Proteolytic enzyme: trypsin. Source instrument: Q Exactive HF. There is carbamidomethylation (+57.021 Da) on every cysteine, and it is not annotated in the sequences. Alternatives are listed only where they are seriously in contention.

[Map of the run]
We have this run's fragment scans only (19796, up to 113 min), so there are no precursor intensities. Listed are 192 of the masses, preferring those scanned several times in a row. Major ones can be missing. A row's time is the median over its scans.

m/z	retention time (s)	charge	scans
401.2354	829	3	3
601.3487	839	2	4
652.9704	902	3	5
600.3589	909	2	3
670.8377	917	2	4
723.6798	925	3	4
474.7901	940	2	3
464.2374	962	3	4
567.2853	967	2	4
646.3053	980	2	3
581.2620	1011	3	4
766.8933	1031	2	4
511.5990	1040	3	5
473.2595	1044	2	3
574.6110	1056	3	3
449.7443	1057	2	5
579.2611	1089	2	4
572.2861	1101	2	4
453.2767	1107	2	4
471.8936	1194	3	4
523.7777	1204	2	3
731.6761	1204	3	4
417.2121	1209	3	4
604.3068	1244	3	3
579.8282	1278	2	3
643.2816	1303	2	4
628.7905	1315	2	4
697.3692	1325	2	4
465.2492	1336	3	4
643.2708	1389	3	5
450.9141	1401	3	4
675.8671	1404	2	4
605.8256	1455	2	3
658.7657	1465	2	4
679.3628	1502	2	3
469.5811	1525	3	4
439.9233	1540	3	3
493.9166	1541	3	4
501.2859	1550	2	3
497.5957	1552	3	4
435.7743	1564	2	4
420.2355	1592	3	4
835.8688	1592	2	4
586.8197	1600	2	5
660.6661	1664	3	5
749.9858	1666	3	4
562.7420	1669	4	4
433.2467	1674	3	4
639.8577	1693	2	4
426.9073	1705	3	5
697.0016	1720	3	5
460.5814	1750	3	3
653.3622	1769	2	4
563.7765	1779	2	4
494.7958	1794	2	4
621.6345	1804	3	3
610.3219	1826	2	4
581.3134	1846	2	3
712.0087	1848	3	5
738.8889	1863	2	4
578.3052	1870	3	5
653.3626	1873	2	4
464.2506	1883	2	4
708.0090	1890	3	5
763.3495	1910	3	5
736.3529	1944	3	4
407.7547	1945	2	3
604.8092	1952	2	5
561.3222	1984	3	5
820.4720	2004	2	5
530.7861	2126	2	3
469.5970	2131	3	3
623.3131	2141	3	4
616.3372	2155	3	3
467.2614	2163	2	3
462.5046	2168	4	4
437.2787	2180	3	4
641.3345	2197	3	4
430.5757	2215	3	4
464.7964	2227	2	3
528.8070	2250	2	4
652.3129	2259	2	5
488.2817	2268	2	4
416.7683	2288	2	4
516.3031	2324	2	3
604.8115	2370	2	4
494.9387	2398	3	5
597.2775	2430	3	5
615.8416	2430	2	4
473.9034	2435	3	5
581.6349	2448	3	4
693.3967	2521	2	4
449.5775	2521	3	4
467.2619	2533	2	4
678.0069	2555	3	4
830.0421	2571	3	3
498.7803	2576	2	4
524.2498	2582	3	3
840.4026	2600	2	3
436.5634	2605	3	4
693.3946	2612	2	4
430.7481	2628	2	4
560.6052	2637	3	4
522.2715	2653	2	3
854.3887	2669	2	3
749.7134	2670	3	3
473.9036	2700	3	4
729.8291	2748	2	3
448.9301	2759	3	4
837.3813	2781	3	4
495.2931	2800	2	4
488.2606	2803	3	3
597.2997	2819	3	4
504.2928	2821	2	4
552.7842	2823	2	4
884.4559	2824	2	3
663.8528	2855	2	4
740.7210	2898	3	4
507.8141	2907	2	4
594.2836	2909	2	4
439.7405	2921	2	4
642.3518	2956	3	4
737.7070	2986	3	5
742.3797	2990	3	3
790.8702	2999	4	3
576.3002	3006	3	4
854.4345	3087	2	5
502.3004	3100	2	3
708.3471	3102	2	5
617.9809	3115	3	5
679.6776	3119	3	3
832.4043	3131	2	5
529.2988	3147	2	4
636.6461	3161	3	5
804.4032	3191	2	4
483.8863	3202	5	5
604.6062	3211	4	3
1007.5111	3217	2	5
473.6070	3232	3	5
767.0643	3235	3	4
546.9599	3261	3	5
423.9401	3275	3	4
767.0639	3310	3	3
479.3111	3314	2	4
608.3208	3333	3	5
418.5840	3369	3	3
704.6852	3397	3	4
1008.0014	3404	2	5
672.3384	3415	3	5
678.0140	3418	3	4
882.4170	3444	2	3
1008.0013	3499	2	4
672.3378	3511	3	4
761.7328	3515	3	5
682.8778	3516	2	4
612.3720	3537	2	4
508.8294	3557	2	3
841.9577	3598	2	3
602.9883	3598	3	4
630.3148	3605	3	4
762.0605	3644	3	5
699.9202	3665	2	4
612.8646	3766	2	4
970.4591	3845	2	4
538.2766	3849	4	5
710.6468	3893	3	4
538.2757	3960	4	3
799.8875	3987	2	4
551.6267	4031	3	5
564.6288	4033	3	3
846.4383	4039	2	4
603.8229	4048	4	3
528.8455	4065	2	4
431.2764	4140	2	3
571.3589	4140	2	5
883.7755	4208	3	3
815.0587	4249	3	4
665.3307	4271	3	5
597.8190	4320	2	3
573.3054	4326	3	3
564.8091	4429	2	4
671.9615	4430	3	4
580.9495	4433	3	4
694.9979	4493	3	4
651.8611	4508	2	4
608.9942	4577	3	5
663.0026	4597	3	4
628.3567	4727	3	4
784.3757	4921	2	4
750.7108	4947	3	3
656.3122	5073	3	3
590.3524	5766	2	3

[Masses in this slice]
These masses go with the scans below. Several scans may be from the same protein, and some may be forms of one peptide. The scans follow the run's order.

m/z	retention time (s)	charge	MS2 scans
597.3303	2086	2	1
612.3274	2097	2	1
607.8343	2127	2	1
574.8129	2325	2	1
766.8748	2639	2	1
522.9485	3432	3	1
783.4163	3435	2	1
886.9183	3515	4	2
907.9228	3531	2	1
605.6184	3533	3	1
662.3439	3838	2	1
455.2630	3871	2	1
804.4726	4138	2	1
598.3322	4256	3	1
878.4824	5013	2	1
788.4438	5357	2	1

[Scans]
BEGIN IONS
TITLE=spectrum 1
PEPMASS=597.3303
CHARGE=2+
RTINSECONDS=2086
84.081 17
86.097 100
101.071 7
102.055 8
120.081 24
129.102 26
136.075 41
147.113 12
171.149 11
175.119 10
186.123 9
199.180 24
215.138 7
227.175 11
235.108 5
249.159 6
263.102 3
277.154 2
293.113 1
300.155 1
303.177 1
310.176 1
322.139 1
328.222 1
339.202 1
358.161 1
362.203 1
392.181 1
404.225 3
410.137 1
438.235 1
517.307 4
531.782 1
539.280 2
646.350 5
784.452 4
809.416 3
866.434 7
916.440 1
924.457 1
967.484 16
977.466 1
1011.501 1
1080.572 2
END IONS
Proposed peptide: ILTGYEITGAR (0.99)
Fragment ions:
86.10 imm(L/I)
102.06 imm(E)
136.08 imm(Y)
175.12 y1
199.18 a2
215.14 int LT
227.18 b2
293.11 int YE
303.18 y3
322.14 int TGY
328.22 b3
404.23 y4
517.31 y5
531.78 y10-H2O(2+)
646.35 y6
809.42 y7
866.43 y8
967.48 y9
1080.57 y10

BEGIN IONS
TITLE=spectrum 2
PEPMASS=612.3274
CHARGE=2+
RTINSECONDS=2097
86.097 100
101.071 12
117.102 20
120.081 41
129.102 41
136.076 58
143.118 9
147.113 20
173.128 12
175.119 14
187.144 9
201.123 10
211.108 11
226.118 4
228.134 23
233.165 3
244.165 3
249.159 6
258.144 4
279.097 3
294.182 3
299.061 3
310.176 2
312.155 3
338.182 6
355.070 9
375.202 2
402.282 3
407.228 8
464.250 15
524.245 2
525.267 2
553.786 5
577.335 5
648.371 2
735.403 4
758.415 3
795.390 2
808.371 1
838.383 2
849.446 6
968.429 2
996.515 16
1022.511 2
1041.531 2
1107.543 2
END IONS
Proposed peptide: VQFNSAIGPYK (0.99)
Fragment ions:
86.10 imm(L/I)
101.07 imm(Q)
120.08 imm(F)
129.10 y1-H2O
136.08 imm(Y)
147.11 y1
211.11 b2-NH3
228.13 b2
310.18 y2
375.20 b3
407.23 y3
464.25 y4
553.79 y10-H2O(2+)
577.34 y5
648.37 y6
735.40 y7
849.45 y8
996.52 y9
1107.54 y10-NH3

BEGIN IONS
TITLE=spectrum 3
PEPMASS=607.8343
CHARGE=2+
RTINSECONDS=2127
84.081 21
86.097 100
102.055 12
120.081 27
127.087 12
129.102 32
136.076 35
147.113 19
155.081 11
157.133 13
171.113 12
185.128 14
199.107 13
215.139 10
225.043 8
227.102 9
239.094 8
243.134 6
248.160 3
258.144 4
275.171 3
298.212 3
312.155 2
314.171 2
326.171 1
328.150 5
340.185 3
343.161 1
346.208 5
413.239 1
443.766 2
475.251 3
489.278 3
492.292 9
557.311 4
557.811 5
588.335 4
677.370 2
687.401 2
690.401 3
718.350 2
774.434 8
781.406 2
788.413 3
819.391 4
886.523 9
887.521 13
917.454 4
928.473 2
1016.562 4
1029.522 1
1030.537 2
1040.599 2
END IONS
Proposed peptide: TPELSVLEAQK (0.90); ALIEAELEAQK (0.05)
Fragment ions (top candidate):
84.08 imm(K-NH3)
86.10 imm(L/I)
102.06 imm(E)
129.10 y1-H2O
147.11 y1
171.11 a2
199.11 b2
215.14 int EL-CO
227.10 int PE
243.13 int EL
258.14 y2-NH3
275.17 y2
314.17 int LEA
328.15 b3
340.19 int PEL
346.21 y3
413.24 int VLEA
475.25 y4
557.31 y10(2+)
557.81 y10(2+) isotope
588.34 y5
687.40 y6
774.43 y7
887.52 y8
1016.56 y9

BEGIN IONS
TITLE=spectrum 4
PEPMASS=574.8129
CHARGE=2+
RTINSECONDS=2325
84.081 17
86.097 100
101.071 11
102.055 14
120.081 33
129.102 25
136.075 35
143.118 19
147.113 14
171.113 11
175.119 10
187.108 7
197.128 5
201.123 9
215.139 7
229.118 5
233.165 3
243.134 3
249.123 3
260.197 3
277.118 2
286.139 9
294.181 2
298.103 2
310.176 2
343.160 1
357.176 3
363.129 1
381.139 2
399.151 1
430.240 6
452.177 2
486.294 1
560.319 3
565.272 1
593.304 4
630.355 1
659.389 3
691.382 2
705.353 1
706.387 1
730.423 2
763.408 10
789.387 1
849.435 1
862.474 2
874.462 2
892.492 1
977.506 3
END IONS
Proposed peptide: GIDVGLYPSAR selected as M+1 (0.99)
Fragment ions:
86.10 imm(L/I)
136.08 imm(Y)
143.12 a2
171.11 b2
175.12 y1
201.12 int ID-CO
229.12 int ID
286.14 b3
430.24 y4
593.30 y5
706.39 y6
763.41 y7
862.47 y8
977.51 y9

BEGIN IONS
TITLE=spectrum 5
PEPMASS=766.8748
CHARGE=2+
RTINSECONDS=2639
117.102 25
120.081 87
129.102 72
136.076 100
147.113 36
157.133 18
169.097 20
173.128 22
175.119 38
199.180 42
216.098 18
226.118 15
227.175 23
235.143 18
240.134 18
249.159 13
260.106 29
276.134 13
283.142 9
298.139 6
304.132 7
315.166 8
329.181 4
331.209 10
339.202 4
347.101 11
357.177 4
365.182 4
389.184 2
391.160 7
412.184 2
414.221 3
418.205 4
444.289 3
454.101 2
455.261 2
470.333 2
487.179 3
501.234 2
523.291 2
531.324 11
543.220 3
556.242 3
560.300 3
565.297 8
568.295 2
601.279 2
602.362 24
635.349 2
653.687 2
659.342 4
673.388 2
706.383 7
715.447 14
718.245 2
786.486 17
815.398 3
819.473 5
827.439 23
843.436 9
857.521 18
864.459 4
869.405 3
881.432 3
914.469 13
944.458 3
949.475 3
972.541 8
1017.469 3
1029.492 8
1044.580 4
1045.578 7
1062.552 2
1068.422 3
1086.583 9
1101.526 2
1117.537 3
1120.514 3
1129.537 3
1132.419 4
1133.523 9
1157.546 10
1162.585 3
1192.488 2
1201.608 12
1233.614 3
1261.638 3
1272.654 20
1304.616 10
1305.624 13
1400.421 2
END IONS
Proposed peptide: VCADNDAAIASIVGR selected as M+1 (0.90)
Fragment ions:
175.12 y1
260.11 b2
331.21 y3
347.10 int CAD
444.29 y4
531.32 y5
602.36 y6
715.45 y7
786.49 y8
857.52 y9
972.54 y10
1086.58 y11
1201.61 y12
1272.65 y13

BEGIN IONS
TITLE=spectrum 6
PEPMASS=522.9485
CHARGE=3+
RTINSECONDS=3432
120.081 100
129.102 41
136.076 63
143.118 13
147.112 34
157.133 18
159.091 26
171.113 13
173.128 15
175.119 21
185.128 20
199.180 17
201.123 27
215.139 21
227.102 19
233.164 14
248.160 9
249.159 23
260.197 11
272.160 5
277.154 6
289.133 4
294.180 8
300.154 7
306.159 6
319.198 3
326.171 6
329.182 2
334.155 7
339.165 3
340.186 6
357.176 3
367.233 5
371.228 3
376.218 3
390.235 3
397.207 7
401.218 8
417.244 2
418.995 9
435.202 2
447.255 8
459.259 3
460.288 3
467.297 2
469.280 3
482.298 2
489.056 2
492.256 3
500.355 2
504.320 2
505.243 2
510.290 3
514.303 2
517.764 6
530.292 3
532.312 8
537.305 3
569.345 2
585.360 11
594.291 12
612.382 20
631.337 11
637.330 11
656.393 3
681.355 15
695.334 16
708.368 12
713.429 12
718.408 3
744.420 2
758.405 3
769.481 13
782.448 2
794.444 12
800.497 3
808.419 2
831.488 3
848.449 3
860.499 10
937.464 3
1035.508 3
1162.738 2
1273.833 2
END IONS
Proposed peptide: LGITFPEITAM(+15.99)QTK selected as M+1 (0.99)
Fragment ions:
120.08 imm(F)
129.10 y1-H2O
143.12 a2
147.11 y1
171.11 b2
248.16 y2
272.16 int GIT
289.13 y5-NH3(2+)
339.17 y6-H2O(2+)
340.19 int PEI
367.23 b4-H2O
376.22 y3
459.26 y4-CH4SO
504.32 a5
505.24 y4-H2O
514.30 b5-H2O
517.76 y9(2+)
530.29 y5-CH4SO
532.31 b5
594.29 y5
631.34 y6-CH4SO
695.33 y6
744.42 y7-CH4SO
758.41 b7
808.42 y7
937.46 y8

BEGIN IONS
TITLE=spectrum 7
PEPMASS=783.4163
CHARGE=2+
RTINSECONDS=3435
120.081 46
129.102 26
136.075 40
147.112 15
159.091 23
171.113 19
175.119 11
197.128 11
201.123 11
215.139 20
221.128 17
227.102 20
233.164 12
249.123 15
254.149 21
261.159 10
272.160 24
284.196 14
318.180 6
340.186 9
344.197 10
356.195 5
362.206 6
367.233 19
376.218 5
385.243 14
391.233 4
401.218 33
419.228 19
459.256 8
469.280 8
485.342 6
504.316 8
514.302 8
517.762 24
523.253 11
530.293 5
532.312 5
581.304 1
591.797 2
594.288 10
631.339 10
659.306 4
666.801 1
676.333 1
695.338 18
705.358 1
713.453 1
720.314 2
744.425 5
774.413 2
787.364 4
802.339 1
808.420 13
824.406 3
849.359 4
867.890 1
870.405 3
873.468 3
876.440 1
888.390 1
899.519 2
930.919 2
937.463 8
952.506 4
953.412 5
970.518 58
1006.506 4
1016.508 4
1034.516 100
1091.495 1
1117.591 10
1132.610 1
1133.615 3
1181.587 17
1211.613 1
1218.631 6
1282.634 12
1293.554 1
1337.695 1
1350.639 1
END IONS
Proposed peptide: LGITFPEITAM(+15.99)QTK (0.99)
Fragment ions:
120.08 imm(F)
129.10 y1-H2O
147.11 y1
171.11 b2
197.13 int IT-H2O
215.14 int IT
221.13 int TF-CO
227.10 int PE
249.12 int TF
254.15 int GIT-H2O
272.16 int GIT
284.20 b3
340.19 int PEI
344.20 int ITF-H2O
362.21 int ITF
367.23 b4-H2O
376.22 y3
385.24 b4
419.23 int GITF
459.26 y4-CH4SO
504.32 a5
514.30 b5-H2O
517.76 y9(2+)
523.25 y4
530.29 y5-CH4SO
532.31 b5
594.29 y5
631.34 y6-CH4SO
659.31 int PEITAM(+15.99)
695.34 y6
744.43 y7-CH4SO
774.41 prec-H2O(2+)
808.42 y7
873.47 y8-CH4SO
937.46 y8
970.52 y9-CH4SO
1016.51 y9-H2O
1034.52 y9
1117.59 y10-CH4SO
1181.59 y10
1218.63 y11-CH4SO
1282.63 y11

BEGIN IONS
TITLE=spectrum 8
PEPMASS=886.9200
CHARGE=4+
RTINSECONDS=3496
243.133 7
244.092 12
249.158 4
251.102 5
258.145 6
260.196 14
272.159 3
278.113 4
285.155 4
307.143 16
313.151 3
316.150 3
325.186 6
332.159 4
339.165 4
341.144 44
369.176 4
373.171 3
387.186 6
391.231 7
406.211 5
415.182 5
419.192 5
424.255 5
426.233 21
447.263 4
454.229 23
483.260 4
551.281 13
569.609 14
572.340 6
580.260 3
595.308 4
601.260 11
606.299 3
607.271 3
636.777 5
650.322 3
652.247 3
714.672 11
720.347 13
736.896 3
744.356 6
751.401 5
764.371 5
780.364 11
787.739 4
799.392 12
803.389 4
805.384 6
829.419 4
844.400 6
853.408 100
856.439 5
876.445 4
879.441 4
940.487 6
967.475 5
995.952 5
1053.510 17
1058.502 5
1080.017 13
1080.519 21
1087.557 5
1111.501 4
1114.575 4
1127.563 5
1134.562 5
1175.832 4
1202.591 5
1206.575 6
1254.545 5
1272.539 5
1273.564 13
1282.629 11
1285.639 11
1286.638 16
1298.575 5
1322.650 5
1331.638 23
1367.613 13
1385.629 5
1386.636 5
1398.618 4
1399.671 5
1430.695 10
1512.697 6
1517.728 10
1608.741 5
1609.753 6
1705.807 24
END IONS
Proposed peptide: no confident match

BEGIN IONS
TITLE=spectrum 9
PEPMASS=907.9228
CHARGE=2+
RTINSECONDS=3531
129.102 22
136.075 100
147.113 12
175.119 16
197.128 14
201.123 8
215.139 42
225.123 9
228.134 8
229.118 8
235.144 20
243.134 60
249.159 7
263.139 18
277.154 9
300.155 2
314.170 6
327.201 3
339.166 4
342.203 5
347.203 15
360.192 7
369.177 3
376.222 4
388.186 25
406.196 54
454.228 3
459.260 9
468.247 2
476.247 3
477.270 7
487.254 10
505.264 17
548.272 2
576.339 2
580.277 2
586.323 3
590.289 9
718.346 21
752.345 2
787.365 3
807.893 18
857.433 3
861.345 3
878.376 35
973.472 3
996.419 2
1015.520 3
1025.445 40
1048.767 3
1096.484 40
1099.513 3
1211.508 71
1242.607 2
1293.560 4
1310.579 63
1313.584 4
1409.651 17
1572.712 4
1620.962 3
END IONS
Proposed peptide: ELYVVDAFCGANEATR (0.99)
Fragment ions:
136.08 imm(Y)
175.12 y1
215.14 a2
225.12 b2-H2O
235.14 int YV-CO
243.13 b2
249.16 int LY-CO
263.14 int YV
277.15 int LY
314.17 int VVD
347.20 y3
376.22 int LYV
388.19 b3-H2O
406.20 b3
476.25 y4
477.27 a4
487.25 b4-H2O
505.26 b4
586.32 b5-H2O
590.29 y5
718.35 y7
861.35 y8-NH3
878.38 y8
1025.45 y9
1096.48 y10
1211.51 y11
1293.56 y12-NH3
1310.58 y12
1409.65 y13
1572.71 y14

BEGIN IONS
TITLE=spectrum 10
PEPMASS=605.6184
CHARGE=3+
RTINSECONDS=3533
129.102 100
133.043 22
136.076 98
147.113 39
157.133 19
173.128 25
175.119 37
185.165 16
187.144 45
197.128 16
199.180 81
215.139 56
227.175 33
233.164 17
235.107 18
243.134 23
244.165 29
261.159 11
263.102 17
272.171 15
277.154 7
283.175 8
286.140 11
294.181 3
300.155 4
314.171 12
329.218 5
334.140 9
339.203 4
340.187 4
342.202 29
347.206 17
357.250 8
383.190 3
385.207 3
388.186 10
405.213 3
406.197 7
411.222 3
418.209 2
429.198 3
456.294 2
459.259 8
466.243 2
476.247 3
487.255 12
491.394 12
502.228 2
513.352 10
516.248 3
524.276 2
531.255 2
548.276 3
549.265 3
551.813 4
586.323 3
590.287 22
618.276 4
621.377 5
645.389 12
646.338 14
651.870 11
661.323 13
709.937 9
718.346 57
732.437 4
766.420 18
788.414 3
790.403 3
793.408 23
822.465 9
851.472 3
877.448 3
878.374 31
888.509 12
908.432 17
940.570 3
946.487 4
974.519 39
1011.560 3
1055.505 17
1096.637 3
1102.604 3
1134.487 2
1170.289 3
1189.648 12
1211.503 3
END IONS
Same neutral mass as scan 9, at another charge and at about the same time. Recurring here: scan 9's b3, y1, y3, y4, y5, y7, y8 and y11.
Proposed peptide: ELYVVDAFCGANEATR (0.99)
Fragment ions:
133.04 imm(C(cam))
136.08 imm(Y)
175.12 y1
215.14 a2
243.13 b2
286.14 int VDA
314.17 int VVD
334.14 int DAF
347.21 y3
385.21 int VVDA
388.19 b3-H2O
406.20 b3
476.25 y4
487.26 b4-H2O
586.32 b5-H2O
590.29 y5
661.32 y6
718.35 y7
790.40 b7
878.37 y8
1211.50 y11

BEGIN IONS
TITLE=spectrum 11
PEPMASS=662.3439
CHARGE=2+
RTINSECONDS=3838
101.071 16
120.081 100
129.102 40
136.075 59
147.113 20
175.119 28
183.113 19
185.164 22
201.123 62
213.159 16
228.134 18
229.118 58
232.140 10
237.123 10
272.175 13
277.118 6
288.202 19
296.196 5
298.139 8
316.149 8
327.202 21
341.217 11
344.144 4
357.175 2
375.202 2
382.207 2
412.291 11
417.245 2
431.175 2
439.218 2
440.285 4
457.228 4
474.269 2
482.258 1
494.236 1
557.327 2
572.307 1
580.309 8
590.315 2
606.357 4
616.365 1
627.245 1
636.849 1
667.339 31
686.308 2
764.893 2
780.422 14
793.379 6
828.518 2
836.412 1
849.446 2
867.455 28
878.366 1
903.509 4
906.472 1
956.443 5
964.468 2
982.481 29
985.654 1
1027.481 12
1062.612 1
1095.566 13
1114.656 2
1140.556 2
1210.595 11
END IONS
Proposed peptide: IDLDSLSYELR (0.99)
Fragment ions:
136.08 imm(Y)
175.12 y1
201.12 a2
229.12 b2
288.20 y2
298.14 int LDS-H2O
316.15 int LDS
344.14 int DLD
417.25 y3
431.18 int DLDS
439.22 b4-H2O
457.23 b4
580.31 y4
667.34 y5
780.42 y6
849.45 y7-H2O
867.46 y7
964.47 y8-H2O
982.48 y8
1095.57 y9
1210.60 y10

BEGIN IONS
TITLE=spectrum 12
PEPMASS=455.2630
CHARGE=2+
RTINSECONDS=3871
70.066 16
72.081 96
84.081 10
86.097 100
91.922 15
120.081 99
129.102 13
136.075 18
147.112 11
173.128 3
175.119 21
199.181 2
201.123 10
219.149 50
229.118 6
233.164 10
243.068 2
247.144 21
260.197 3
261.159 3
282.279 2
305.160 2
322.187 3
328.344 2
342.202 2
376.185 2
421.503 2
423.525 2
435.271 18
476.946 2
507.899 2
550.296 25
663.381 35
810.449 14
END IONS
Proposed peptide: VFDIIFR (0.75)
Fragment ions:
72.08 imm(V)
86.10 imm(L/I)
120.08 imm(F)
175.12 y1
201.12 int DI-CO
219.15 a2
229.12 int DI
233.16 int IF-CO
247.14 b2
261.16 int IF
305.16 y2-NH3
322.19 y2
342.20 int DII
376.19 int FDI
435.27 y3
663.38 y5
810.45 y6

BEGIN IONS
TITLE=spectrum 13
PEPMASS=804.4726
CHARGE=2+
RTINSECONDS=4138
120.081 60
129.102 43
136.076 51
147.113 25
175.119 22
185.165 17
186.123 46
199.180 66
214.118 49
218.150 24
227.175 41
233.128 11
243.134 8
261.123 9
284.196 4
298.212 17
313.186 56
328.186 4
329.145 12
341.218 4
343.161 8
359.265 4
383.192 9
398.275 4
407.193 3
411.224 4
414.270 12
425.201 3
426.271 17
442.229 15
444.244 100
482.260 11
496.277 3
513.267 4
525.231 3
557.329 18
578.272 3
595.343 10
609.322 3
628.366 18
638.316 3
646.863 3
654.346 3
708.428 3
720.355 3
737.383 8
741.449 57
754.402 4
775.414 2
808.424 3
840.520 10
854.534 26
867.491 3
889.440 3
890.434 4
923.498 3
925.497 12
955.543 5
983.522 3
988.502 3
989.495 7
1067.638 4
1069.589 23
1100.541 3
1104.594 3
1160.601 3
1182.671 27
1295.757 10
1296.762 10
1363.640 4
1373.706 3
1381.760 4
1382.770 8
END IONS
Proposed peptide: LIAQLNDVLALPEAK (0.99)
Fragment ions:
129.10 y1-H2O
147.11 y1
199.18 a2
218.15 y2
227.18 b2
284.20 int VLA
298.21 b3
313.19 int IAQ
328.19 int DVL
329.15 int NDV
343.16 int LND
398.28 a4
411.22 int ALPE
426.27 b4
442.23 int LNDV
444.24 y4
557.33 y5
628.37 y6
646.86 y12-H2O(2+)
741.45 y7
840.52 y8
867.49 b8
955.54 y9
1069.59 y10
1182.67 y11
1381.76 y13

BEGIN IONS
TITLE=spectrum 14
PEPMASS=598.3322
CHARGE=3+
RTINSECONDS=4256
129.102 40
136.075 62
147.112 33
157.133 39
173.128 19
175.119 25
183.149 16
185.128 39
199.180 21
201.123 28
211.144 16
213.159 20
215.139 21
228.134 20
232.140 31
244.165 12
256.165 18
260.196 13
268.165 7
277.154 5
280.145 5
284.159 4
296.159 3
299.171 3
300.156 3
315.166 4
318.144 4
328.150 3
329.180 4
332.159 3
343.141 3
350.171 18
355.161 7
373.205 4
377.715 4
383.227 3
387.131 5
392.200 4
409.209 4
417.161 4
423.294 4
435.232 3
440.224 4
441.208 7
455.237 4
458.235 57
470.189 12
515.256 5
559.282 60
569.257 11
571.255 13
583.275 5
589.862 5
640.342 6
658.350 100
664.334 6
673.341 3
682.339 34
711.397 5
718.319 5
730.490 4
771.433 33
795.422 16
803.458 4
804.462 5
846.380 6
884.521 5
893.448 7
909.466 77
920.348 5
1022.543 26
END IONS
Proposed peptide: IPEQDVLNILVTPEGR (0.99)
Fragment ions:
173.13 int VT-CO
175.12 y1
183.15 a2
201.12 int VT
211.14 b2
213.16 int VL
228.13 int LN
232.14 y2
280.15 y5(2+)
328.15 int TPE
355.16 int PEQ
440.22 y4-H2O
441.21 y4-NH3
458.24 y4
470.19 int PEQD
559.28 y5
569.26 int PEQDV
583.28 b5
640.34 y6-H2O
658.35 y6
664.33 b6-H2O
682.34 b6
771.43 y7
795.42 b7
884.52 y8
909.47 b8
1022.54 b9

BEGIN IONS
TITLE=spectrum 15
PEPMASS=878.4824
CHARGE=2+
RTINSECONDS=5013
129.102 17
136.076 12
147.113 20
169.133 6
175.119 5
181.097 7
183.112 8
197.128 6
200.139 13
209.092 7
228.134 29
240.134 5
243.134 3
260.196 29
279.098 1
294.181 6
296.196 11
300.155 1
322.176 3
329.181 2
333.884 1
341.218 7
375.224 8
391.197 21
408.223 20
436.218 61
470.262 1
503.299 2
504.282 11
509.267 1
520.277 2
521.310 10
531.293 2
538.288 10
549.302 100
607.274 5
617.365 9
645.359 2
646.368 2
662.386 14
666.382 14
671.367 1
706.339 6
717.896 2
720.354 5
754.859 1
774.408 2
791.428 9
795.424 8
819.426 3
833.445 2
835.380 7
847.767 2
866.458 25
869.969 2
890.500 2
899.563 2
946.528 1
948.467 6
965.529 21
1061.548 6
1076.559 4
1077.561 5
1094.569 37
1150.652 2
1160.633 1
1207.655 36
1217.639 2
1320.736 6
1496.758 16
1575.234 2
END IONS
Proposed peptide: (-17.03)-QPLNLLEVAEKYDIK (0.99)
Fragment ions:
129.10 y1-H2O
136.08 imm(Y)
147.11 y1
181.10 a2
200.14 int LN-CO
209.09 b2
228.13 int LN
243.13 int LE
260.20 y2
279.10 int YD
294.18 a3
300.16 int EVA
322.18 b3
329.18 int AEK
341.22 int LNL
375.22 y3
408.22 a4
436.22 b4
470.26 int NLLE
520.28 y4-H2O
521.31 a5
531.29 b5-H2O
538.29 y4
549.30 b5
645.36 b6-NH3
662.39 b6
666.38 y5
717.90 y12(2+)
774.41 b7-NH3
791.43 b7
795.42 y6
866.46 y7
869.97 prec-NH3(2+)
890.50 b8
965.53 y8
1076.56 y9-H2O
1077.56 y9-H2O isotope
1094.57 y9
1207.66 y10
1320.74 y11
1496.76 b13

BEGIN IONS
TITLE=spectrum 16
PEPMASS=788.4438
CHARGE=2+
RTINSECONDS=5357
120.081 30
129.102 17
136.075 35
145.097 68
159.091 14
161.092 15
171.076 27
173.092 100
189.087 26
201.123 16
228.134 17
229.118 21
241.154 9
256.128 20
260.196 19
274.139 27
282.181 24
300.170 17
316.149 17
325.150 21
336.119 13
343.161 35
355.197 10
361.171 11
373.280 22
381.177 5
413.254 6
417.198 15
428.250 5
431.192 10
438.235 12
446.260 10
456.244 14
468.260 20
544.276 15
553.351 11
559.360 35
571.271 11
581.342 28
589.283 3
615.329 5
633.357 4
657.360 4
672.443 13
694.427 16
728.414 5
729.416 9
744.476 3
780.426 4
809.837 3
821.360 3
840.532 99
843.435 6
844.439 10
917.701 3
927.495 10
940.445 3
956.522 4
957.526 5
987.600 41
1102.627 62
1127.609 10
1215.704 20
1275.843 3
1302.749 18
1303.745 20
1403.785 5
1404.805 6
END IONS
Proposed peptide: TATSLDFPALWLLK (0.99)
Fragment ions:
120.08 imm(F)
129.10 y1-H2O
145.10 a2
159.09 imm(W)
161.09 int TS-CO
171.08 int TS-H2O
173.09 b2
189.09 int TS
201.12 int SL
229.12 int LD
256.13 b3-H2O
260.20 y2
274.14 b3
282.18 int PAL
300.17 int LW
316.15 int SLD
343.16 b4-H2O
361.17 b4
373.28 y3
413.25 int LWL
417.20 int TSLD
431.19 int DFPA
456.24 b5-H2O
468.26 int PALW
559.36 y4
571.27 b6-H2O
581.34 int PALWL
589.28 b6
672.44 y5
694.43 int PALWLL
840.53 y7
987.60 y8
1102.63 y9
1215.70 y10
1302.75 y11
1303.75 y11 isotope
1403.79 y12

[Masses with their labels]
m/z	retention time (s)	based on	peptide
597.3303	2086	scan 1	ILTGYEITGAR
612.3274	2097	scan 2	VQFNSAIGPYK
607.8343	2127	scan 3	TPELSVLEAQK
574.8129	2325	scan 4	GIDVGLYPSAR selected as M+1
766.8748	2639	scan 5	VCADNDAAIASIVGR selected as M+1
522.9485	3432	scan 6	LGITFPEITAM(+15.99)QTK selected as M+1
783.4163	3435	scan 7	LGITFPEITAM(+15.99)QTK
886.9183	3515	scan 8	unknown
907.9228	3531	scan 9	ELYVVDAFCGANEATR
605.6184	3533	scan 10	ELYVVDAFCGANEATR
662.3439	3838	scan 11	IDLDSLSYELR
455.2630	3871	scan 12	VFDIIFR (uncertain)
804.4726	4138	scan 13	LIAQLNDVLALPEAK
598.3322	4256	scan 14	IPEQDVLNILVTPEGR
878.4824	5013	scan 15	(-17.03)-QPLNLLEVAEKYDIK
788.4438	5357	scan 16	TATSLDFPALWLLK